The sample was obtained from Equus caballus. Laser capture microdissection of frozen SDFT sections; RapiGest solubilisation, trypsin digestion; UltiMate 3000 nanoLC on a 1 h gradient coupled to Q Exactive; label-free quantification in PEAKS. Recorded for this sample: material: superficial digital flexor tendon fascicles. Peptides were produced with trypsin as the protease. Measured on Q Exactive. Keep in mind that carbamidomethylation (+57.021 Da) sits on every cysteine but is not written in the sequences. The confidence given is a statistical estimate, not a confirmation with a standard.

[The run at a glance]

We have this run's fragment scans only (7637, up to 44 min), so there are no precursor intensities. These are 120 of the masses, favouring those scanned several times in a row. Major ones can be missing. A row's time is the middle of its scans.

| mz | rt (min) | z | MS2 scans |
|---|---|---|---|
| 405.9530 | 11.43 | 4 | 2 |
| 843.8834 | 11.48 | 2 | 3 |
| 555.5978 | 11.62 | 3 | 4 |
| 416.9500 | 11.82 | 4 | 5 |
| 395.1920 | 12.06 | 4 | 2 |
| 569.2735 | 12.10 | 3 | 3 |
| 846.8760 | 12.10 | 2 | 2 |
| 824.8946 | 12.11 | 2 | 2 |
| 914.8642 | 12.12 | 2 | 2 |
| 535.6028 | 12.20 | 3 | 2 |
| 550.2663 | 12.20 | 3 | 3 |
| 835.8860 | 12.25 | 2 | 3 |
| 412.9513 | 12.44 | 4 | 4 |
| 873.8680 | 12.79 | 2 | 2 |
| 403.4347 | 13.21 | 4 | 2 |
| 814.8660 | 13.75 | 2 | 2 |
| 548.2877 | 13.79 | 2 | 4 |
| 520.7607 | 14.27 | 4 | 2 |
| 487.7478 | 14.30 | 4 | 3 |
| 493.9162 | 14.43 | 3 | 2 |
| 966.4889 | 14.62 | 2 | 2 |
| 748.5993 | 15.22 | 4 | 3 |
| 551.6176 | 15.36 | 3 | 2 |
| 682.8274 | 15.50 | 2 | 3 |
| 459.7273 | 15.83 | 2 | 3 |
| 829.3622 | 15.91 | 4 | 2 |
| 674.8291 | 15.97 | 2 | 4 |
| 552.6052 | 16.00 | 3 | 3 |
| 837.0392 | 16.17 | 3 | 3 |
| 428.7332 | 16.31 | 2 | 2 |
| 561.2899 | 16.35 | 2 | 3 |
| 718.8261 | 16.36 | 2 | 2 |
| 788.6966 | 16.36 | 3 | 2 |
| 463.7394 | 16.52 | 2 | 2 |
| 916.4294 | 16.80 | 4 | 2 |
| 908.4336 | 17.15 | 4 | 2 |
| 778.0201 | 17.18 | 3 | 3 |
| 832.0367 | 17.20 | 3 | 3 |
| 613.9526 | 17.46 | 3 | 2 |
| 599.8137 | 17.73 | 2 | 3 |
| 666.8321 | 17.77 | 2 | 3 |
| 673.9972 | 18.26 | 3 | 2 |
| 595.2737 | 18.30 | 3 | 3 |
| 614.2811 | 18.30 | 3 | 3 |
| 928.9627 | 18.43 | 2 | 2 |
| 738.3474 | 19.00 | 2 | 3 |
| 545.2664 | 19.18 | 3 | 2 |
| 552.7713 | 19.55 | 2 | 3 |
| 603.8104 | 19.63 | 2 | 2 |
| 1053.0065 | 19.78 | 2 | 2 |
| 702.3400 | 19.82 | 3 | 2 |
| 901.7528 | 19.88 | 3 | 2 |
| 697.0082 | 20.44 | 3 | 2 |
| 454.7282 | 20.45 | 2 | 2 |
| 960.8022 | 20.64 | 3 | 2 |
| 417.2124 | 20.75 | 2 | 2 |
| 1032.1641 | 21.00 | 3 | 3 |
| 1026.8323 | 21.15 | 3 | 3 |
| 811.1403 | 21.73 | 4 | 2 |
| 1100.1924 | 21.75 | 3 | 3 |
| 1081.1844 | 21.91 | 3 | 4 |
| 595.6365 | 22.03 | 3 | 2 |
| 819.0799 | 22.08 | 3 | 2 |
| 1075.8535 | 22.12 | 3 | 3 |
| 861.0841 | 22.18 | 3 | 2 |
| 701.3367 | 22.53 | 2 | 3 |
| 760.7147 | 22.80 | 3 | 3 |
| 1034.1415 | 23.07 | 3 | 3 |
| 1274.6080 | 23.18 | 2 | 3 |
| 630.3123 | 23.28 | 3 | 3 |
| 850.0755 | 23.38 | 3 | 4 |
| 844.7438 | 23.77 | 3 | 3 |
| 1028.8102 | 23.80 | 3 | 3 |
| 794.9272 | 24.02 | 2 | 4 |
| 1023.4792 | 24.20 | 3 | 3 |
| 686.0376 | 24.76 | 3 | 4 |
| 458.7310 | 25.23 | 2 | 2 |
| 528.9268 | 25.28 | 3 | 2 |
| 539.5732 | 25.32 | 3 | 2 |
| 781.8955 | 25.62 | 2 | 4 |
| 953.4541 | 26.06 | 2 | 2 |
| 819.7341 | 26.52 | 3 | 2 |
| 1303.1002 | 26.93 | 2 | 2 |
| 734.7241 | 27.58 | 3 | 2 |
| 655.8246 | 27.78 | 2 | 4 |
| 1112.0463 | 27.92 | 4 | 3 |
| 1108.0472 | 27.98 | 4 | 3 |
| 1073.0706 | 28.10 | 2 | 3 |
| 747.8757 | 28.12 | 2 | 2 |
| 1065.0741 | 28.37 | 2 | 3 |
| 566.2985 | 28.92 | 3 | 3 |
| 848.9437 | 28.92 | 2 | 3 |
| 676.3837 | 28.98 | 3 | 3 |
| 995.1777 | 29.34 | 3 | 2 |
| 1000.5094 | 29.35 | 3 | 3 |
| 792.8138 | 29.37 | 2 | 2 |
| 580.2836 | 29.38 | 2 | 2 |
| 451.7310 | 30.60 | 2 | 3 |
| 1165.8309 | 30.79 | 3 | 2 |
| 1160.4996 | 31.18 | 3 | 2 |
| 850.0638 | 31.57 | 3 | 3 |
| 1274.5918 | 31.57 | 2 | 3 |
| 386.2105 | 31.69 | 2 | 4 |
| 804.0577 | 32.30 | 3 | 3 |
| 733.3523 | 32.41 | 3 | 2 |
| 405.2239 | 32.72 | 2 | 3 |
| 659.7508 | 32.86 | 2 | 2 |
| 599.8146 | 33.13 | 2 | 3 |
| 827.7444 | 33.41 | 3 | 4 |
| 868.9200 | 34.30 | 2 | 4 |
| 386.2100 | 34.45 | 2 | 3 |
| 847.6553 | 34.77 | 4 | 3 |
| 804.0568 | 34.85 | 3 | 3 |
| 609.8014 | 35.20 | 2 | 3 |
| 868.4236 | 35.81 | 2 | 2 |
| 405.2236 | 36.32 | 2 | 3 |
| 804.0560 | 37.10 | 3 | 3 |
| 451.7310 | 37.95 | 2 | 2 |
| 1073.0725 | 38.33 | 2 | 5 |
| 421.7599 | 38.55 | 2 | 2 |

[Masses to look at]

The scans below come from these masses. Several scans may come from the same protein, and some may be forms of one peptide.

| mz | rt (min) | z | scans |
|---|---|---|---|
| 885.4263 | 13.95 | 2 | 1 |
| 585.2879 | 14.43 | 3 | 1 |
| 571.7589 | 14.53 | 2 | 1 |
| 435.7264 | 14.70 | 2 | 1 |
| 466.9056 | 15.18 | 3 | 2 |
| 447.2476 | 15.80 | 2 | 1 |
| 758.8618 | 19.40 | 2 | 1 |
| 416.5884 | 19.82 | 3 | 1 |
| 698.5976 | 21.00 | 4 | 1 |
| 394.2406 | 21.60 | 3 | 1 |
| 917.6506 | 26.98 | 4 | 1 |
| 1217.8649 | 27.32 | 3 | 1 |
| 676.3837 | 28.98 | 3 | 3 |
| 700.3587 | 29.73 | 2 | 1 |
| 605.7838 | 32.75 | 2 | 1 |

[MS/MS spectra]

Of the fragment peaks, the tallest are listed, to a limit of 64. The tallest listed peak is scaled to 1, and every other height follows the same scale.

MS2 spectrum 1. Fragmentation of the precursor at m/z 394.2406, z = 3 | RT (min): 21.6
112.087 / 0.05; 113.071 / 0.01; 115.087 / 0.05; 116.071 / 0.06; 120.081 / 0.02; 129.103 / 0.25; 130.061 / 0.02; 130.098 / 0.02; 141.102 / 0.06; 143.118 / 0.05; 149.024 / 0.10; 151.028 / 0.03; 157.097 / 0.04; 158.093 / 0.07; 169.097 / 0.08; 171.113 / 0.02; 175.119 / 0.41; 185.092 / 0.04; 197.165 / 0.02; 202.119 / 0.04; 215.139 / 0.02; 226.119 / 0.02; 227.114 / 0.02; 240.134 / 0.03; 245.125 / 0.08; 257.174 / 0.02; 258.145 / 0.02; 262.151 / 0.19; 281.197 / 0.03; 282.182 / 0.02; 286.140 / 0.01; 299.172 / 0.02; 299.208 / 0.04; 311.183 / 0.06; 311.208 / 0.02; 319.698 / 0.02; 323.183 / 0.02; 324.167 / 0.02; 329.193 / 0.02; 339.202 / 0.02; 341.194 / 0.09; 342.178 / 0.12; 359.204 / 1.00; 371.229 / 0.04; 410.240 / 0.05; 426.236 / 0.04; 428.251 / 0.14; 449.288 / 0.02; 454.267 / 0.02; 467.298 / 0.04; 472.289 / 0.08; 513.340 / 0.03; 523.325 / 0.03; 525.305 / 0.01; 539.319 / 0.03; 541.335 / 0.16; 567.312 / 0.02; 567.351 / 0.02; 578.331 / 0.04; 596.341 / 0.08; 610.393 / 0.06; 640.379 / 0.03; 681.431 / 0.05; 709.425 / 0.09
Peptide matches:
1. GLKEIPAIPSR | 99%
Fragment ions: 175.119 = y1, 262.151 = y2, 359.204 = y3, 472.289 = y4, 640.379 = y6, 171.113 = b2, 299.208 = b3, 428.251 = b4, 541.335 = b5, 319.698 = b6^2+, 709.425 = b7, 158.093 = y1-17, 245.125 = y2-17, 341.194 = y3-18, 342.178 = y3-17, 281.197 = b3-18, 282.182 = b3-17, 141.102 = b3-18^2+, 410.240 = b4-18, 523.325 = b5-18, 311.183 = b6-17^2+, 143.118 = a2, 513.340 = a5, 681.431 = a7, 157.097 = int. PS-28, 169.097 = int. PA, 185.092 = int. PS, 240.134 = int. KE-18, 258.145 = int. KE, 371.229 = int. LKE, 112.087 = immonium R-17

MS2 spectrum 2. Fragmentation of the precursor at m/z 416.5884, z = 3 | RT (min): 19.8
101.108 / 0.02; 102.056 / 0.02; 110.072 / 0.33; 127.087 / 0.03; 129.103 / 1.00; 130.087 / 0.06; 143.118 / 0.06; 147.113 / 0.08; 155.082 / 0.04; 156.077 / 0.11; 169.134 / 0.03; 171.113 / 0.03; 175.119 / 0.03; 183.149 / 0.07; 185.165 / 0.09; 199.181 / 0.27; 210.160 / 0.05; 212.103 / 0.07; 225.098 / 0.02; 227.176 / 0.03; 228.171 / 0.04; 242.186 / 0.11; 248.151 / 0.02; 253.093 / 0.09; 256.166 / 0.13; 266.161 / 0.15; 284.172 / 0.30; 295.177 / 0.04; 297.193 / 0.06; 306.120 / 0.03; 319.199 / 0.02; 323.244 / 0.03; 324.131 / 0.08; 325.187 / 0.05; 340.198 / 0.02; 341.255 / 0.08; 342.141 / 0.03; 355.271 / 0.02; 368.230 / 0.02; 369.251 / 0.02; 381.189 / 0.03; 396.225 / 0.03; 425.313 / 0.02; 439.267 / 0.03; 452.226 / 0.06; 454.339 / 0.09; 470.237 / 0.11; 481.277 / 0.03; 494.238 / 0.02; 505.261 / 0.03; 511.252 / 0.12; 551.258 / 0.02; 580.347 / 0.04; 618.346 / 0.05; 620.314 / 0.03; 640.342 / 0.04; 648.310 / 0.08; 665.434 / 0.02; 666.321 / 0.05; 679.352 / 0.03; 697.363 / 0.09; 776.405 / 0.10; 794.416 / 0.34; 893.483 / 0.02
Peptide matches:
1. LIKVPGGLADHK | 99%
Fragment ions: 147.113 = y1, 284.172 = y2, 470.237 = y4, 640.342 = y6, 697.363 = y7, 794.416 = y8, 893.483 = y9, 227.176 = b2, 355.271 = b3, 454.339 = b4, 665.434 = b7, 129.103 = y1-18, 130.087 = y1-17, 266.161 = y2-18, 381.189 = y3-18, 452.226 = y4-18, 679.352 = y7-18, 776.405 = y8-18, 169.134 = b3-18^2+, 199.181 = a2, 212.103 = int. PGG, 324.131 = int. ADH, 325.187 = int. PGGL, 341.255 = int. IKV, 396.225 = int. PGGLA, 511.252 = int. PGGLAD, 101.108 = immonium K, 110.072 = immonium H

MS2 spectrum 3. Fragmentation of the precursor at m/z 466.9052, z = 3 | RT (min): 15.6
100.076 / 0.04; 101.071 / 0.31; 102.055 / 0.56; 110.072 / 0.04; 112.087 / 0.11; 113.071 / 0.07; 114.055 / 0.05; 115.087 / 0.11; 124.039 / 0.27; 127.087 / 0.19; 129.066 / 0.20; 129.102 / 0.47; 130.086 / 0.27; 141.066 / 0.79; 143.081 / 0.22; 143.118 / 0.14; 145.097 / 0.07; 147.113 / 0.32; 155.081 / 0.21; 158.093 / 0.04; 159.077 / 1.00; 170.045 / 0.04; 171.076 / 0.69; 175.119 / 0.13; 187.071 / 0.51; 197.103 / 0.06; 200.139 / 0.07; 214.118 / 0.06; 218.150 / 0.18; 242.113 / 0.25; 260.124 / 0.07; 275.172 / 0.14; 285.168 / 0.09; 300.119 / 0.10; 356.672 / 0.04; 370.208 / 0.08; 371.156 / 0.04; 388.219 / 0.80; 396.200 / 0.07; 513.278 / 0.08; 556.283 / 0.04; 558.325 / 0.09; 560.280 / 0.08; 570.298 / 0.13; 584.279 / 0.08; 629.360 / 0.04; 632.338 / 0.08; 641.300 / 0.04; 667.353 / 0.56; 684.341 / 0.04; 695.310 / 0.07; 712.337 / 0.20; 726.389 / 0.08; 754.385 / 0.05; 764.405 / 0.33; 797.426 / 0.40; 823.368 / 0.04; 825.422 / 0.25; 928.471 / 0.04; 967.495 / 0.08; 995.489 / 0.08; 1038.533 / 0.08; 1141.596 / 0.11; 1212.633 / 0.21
Peptide matches:
1. GERGEAGSPGIP[+15.9949]GAK | 40%
Fragment ions: 147.113 = y1, 218.150 = y2, 275.172 = y3, 388.219 = y4, 558.325 = y6, 1212.633 = y13, 187.071 = b2, 129.102 = y1-18, 130.086 = y1-17, 200.139 = y2-18, 370.208 = y4-18, 823.368 = b9-18, 159.077 = a2, 242.113 = int. GSP, 102.055 = immonium E, 112.087 = immonium R-17

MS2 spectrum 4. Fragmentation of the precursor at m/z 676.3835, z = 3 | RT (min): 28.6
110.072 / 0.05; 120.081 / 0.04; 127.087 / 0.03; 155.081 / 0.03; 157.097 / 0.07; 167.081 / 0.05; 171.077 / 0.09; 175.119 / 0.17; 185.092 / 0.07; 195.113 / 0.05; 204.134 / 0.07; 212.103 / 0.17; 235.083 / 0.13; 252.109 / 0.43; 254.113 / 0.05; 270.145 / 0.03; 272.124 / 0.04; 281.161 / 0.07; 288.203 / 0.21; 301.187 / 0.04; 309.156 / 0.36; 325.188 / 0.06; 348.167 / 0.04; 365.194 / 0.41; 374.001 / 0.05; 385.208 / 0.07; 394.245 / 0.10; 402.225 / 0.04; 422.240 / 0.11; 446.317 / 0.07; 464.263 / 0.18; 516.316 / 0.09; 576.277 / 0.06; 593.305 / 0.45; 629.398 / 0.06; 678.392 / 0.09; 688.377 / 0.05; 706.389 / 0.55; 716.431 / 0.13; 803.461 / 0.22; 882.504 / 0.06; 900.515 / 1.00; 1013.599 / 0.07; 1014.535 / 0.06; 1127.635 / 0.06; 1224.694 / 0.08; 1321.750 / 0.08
Peptide matches:
1. NHLVEIPPNLPSSLVELR | 99%
Fragment ions: 175.119 = y1, 288.203 = y2, 516.316 = y4, 629.398 = y5, 716.431 = y6, 803.461 = y7, 900.515 = y8, 1013.599 = y9, 1321.750 = y12, 252.109 = b2, 365.194 = b3, 464.263 = b4, 593.305 = b5, 706.389 = b6, 402.225 = b7^2+, 1014.535 = b9, 882.504 = y8-18, 235.083 = b2-17, 348.167 = b3-17, 576.277 = b5-17, 688.377 = b6-18, 678.392 = a6, 157.097 = int. PS-28, 167.081 = int. PS-18, 185.092 = int. PS, 195.113 = int. PP, 212.103 = int. PN, 254.113 = int. PSS-18, 272.124 = int. PSS, 309.156 = int. PPN, 325.188 = int. PNL, 385.208 = int. LPSS, 422.240 = int. IPPN, 110.072 = immonium H

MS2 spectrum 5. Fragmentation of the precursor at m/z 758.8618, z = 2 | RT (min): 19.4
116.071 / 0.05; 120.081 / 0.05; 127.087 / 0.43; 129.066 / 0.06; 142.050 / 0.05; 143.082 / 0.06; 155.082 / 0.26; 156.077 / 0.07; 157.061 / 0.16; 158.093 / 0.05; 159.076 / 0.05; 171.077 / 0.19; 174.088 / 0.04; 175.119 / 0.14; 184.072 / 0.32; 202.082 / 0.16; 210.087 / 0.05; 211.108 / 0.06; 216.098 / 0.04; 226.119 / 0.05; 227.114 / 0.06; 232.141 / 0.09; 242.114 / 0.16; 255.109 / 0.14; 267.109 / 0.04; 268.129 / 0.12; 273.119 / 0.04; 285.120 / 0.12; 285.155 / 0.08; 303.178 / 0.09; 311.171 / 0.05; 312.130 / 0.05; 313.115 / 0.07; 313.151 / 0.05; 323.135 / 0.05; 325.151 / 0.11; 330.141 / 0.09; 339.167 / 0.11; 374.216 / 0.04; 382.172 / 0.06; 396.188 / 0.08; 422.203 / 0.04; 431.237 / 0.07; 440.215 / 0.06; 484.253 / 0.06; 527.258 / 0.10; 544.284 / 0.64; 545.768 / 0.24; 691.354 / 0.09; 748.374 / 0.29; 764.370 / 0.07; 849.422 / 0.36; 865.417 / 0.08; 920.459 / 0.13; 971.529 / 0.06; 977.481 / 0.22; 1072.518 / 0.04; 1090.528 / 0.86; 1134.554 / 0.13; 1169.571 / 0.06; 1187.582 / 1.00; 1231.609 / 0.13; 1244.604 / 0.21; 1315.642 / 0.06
Peptide matches: none found

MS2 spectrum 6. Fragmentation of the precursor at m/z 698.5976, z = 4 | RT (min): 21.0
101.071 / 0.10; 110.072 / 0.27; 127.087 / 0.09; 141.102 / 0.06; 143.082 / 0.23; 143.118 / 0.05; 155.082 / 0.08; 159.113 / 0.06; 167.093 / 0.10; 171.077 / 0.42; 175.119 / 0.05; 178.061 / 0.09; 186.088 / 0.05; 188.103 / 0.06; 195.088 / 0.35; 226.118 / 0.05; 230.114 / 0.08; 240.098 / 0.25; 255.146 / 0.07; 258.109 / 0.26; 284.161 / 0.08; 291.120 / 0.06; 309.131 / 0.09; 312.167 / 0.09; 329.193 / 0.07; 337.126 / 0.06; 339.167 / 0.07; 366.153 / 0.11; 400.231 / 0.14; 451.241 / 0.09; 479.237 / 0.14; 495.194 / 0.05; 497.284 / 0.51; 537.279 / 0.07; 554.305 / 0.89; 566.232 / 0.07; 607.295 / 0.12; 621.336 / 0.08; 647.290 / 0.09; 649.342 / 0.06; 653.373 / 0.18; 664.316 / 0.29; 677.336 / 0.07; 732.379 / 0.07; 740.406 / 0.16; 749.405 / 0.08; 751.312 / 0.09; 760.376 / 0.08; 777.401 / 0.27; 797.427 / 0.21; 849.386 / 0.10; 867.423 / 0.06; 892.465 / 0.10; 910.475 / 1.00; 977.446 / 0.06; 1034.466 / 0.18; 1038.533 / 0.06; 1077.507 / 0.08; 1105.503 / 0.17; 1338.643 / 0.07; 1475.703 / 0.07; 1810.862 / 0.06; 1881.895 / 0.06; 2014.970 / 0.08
Peptide matches:
1. GHNGLQGLP[+15.9949]GLAGQHGDQGAP[+15.9949]GSVGPAGPR | 70%
Fragment ions: 175.119 = y1, 329.193 = y3, 400.231 = y4, 497.284 = y5, 554.305 = y6, 653.373 = y7, 740.406 = y8, 797.427 = y9, 910.475 = y10, 1038.533 = y12, 1338.643 = y15, 1475.703 = y16, 2014.970 = y22, 195.088 = b2, 309.131 = b3, 366.153 = b4, 479.237 = b5, 607.295 = b6, 664.316 = b7, 777.401 = b8, 1810.862 = b19, 1881.895 = b20, 255.146 = y2-17, 312.167 = y3-17, 537.279 = y6-17, 892.465 = y10-18, 291.120 = b3-18, 647.290 = b7-17, 760.376 = b8-17, 167.093 = a2, 451.241 = a5, 749.405 = a8, 127.087 = int. GP-28, 143.082 = int. P[+15.9949]G-28, 155.082 = int. GP, 171.077 = int. P[+15.9949]G, 186.088 = int. QG, 226.118 = int. GPA, 240.098 = int. P[+15.9949]GS-18, 258.109 = int. P[+15.9949]GS, 284.161 = int. GLP[+15.9949], 101.071 = immonium Q, 110.072 = immonium H

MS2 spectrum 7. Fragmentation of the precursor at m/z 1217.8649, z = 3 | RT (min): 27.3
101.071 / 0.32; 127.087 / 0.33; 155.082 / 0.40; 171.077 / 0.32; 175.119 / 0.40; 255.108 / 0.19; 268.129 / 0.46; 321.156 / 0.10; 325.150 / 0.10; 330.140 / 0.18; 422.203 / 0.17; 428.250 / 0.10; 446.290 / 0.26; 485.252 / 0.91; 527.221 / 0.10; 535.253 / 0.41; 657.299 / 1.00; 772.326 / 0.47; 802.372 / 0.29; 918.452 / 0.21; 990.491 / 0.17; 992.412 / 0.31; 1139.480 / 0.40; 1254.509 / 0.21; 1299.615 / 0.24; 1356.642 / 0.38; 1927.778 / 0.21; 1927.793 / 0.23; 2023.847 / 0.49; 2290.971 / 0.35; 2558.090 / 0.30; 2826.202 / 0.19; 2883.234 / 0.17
Peptide matches: unassigned

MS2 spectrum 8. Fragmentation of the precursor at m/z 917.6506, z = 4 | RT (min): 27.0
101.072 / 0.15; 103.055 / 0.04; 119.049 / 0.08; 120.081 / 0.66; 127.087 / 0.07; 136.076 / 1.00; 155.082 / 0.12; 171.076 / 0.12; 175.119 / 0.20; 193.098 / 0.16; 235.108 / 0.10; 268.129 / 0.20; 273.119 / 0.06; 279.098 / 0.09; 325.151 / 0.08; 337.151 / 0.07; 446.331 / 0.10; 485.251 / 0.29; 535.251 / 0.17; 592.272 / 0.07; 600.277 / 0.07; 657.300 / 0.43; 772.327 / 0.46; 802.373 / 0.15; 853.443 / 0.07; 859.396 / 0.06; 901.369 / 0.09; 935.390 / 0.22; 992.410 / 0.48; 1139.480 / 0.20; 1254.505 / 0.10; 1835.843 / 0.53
Peptide matches: not identified

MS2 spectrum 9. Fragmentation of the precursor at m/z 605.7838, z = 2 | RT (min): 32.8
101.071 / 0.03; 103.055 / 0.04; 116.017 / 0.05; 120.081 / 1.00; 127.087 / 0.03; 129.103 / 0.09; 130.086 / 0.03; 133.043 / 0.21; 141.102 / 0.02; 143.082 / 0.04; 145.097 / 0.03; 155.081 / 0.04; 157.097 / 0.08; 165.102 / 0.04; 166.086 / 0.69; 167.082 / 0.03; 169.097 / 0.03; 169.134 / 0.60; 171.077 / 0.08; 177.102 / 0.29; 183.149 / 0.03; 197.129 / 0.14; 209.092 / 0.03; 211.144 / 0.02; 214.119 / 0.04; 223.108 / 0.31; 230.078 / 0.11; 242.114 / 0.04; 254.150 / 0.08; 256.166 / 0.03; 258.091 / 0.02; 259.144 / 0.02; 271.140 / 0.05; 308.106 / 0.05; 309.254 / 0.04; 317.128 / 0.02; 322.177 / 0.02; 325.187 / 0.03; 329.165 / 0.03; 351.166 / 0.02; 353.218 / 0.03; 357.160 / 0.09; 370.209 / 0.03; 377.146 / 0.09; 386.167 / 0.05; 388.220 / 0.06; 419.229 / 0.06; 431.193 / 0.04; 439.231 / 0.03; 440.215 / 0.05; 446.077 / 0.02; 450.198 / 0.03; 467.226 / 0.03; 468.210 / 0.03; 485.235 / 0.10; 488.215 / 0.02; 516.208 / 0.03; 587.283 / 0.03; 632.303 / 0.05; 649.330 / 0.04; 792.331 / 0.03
Peptide matches:
1. VGVNDFCPVGF | 99%
Fragment ions: 166.086 = y1, 223.108 = y2, 322.177 = y3, 419.229 = y4, 157.097 = b2, 256.166 = b3, 370.209 = b4, 485.235 = b5, 632.303 = b6, 792.331 = b7, 467.226 = b5-18, 468.210 = b5-17, 129.103 = a2, 169.134 = int. PV-28, 197.129 = int. PV, 214.119 = int. VN, 230.078 = int. ND, 254.150 = int. PVG, 258.091 = int. CP, 271.140 = int. GVN, 308.106 = int. FC, 357.160 = int. CPV, 377.146 = int. NDF, 386.167 = int. GVND, 120.081 = immonium F, 133.043 = immonium C(cam)

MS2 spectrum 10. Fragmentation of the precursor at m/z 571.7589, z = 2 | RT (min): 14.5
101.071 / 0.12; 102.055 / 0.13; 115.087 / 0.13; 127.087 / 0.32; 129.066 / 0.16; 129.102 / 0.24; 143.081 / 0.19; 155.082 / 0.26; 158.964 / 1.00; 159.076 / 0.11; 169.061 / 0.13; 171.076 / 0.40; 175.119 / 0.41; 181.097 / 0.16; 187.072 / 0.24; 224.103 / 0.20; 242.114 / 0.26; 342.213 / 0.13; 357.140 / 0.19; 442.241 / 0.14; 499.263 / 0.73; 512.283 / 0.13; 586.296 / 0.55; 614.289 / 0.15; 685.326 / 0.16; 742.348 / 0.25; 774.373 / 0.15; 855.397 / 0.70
Peptide matches:
1. EGTP[+15.9949]GADGPP[+15.9949]GR | 70%
Fragment ions: 175.119 = y1, 442.241 = y4, 499.263 = y5, 614.289 = y6, 685.326 = y7, 742.348 = y8, 855.397 = y9, 187.072 = b2, 169.061 = b2-18, 102.055 = a1, 159.076 = a2, 101.071 = int. GA-28, 127.087 = int. GP-28, 129.066 = int. GA, 143.081 = int. P[+15.9949]G-28, 155.082 = int. GP, 171.076 = int. P[+15.9949]G, 242.114 = int. P[+15.9949]GA, 357.140 = int. P[+15.9949]GAD

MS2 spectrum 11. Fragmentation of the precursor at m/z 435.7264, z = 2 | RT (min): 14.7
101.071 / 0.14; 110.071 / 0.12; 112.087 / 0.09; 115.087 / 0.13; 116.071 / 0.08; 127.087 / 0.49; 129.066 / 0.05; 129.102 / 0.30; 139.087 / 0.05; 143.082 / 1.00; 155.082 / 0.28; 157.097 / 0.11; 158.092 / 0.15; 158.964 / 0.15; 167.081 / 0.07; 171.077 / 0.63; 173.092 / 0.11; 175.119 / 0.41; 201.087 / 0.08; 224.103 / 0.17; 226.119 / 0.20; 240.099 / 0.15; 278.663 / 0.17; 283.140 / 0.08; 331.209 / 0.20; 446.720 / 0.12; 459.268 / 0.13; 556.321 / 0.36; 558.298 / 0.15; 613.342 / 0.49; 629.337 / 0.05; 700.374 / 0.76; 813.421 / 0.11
Peptide matches:
1. GP[+15.9949]SGPQGVR | 90%
Fragment ions: 175.119 = y1, 331.209 = y3, 459.268 = y4, 556.321 = y5, 278.663 = y5^2+, 613.342 = y6, 700.374 = y7, 813.421 = y8, 171.077 = b2, 158.092 = y1-17, 240.099 = b3-18, 143.082 = a2, 127.087 = int. GP-28, 129.102 = int. GV-28, 155.082 = int. GP, 157.097 = int. GV, 173.092 = int. P[+15.9949]S-28, 201.087 = int. P[+15.9949]S, 226.119 = int. PQ, 283.140 = int. GPQ, 101.071 = immonium Q, 112.087 = immonium R-17

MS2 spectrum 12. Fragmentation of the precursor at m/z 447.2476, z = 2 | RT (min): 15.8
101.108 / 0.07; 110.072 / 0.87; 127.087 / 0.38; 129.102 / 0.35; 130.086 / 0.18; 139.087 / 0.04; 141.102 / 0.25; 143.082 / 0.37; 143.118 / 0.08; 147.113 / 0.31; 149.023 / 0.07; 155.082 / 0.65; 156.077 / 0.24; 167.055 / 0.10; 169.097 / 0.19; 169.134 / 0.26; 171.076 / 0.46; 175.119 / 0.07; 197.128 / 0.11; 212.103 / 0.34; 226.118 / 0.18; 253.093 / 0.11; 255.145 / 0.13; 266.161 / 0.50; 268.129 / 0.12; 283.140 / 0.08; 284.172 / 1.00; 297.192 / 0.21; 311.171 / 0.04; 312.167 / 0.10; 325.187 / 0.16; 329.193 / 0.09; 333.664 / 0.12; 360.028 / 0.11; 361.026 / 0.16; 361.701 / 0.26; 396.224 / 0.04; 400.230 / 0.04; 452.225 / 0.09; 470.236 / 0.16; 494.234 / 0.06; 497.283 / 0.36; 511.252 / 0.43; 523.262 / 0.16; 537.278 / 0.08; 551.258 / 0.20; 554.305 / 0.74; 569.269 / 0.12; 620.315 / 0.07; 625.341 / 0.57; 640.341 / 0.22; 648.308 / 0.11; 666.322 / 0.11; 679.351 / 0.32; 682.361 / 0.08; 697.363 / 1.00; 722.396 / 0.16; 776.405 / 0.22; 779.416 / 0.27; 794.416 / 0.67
Against scan 2, this peptide measures about 354.26 Da lighter. Recurring here: that scan's y1, y2, y4, y6, y7 and y8. Moved by the same mass: scan 2's b7 to 311.171 (b4 here).
Peptide matches:
1. VPGGLADHK | 99%
Fragment ions: 147.113 = y1, 284.172 = y2, 470.236 = y4, 640.341 = y6, 697.363 = y7, 794.416 = y8, 197.128 = b2, 311.171 = b4, 129.102 = y1-18, 130.086 = y1-17, 266.161 = y2-18, 452.225 = y4-18, 679.351 = y7-18, 776.405 = y8-18, 169.134 = a2, 212.103 = int. PGG, 325.187 = int. PGGL, 396.224 = int. PGGLA, 511.252 = int. PGGLAD, 101.108 = immonium K, 110.072 = immonium H

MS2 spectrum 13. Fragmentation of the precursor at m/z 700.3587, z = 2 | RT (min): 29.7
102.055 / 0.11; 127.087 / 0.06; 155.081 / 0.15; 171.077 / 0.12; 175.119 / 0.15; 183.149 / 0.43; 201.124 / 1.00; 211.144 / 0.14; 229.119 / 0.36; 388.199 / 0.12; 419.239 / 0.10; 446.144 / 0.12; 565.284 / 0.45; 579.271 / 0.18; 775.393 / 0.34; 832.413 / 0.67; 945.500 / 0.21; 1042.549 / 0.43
Peptide matches:
1. DLEPLGPVCPFR | 99%
Fragment ions: 175.119 = y1, 419.239 = y3, 579.271 = y4, 775.393 = y6, 388.199 = y6^2+, 832.413 = y7, 945.500 = y8, 1042.549 = y9, 229.119 = b2, 201.124 = a2, 127.087 = int. GP-28, 155.081 = int. GP, 183.149 = int. PL-28, 211.144 = int. PL, 102.055 = immonium E

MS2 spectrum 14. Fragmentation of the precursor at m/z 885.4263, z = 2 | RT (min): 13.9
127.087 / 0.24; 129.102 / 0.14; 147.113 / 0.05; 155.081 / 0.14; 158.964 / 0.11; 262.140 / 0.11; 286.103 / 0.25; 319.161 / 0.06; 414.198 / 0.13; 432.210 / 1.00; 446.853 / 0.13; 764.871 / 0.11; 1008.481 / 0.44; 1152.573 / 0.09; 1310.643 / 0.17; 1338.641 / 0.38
Peptide matches: not identified

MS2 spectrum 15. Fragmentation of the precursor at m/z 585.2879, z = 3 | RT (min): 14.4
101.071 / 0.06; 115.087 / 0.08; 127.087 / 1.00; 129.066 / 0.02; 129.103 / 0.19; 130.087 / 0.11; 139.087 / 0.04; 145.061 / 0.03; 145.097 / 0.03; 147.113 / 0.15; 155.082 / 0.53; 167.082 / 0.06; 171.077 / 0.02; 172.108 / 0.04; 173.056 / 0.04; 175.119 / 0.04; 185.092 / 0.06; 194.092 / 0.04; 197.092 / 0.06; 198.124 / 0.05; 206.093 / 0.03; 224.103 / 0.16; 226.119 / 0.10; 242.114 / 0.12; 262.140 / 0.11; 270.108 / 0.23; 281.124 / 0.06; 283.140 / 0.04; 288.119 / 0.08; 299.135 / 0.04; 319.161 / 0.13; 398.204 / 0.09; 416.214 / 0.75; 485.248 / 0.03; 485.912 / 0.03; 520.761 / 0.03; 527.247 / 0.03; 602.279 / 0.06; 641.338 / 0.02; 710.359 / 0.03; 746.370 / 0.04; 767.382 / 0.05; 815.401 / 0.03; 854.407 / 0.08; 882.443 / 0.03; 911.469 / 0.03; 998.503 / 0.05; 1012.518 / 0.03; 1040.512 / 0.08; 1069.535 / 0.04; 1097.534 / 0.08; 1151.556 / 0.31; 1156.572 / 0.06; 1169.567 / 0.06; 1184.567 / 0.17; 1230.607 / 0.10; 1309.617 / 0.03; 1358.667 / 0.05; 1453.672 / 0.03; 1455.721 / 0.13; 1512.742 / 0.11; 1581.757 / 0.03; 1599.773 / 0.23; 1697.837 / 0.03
Peptide matches: no confident match

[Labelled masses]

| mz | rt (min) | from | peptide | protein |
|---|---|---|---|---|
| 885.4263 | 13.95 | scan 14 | no label | - |
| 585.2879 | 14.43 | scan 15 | no label | - |
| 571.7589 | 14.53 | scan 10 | EGTP[+15.9949]GADGPP[+15.9949]GR (uncertain) | COL2A1, if the peptide is right |
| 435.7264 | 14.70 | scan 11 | GP[+15.9949]SGPQGVR | COL1A2 |
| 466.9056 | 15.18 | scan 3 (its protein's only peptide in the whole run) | GERGEAGSPGIP[+15.9949]GAK (only a guess) | COL3A1, if the peptide is right (rests on one peptide) |
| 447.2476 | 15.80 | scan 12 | VPGGLADHK | DCN |
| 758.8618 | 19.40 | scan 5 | no label | - |
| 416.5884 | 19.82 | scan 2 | LIKVPGGLADHK | DCN |
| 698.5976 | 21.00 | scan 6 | GHNGLQGLP[+15.9949]GLAGQHGDQGAP[+15.9949]GSVGPAGPR (uncertain) | COL1A2, if the peptide is right |
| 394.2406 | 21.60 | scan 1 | GLKEIPAIPSR | KERA |
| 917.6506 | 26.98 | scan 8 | no label | - |
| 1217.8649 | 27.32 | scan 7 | no label | - |
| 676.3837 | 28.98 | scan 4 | NHLVEIPPNLPSSLVELR | BGN |
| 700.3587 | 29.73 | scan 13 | DLEPLGPVCPFR | DCN |
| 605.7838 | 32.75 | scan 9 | VGVNDFCPVGF | BGN |

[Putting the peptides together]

- Scans 2, 12 and 13: 3 peptides of Decorin (DCN, O46542). These scans cover residues 47-58 and 282-293 of its 360 residues.
- Scans 4 and 9: 2 peptides of Biglycan (BGN, O46403). These scans cover residues 152-169 and 319-329 of its 372 residues.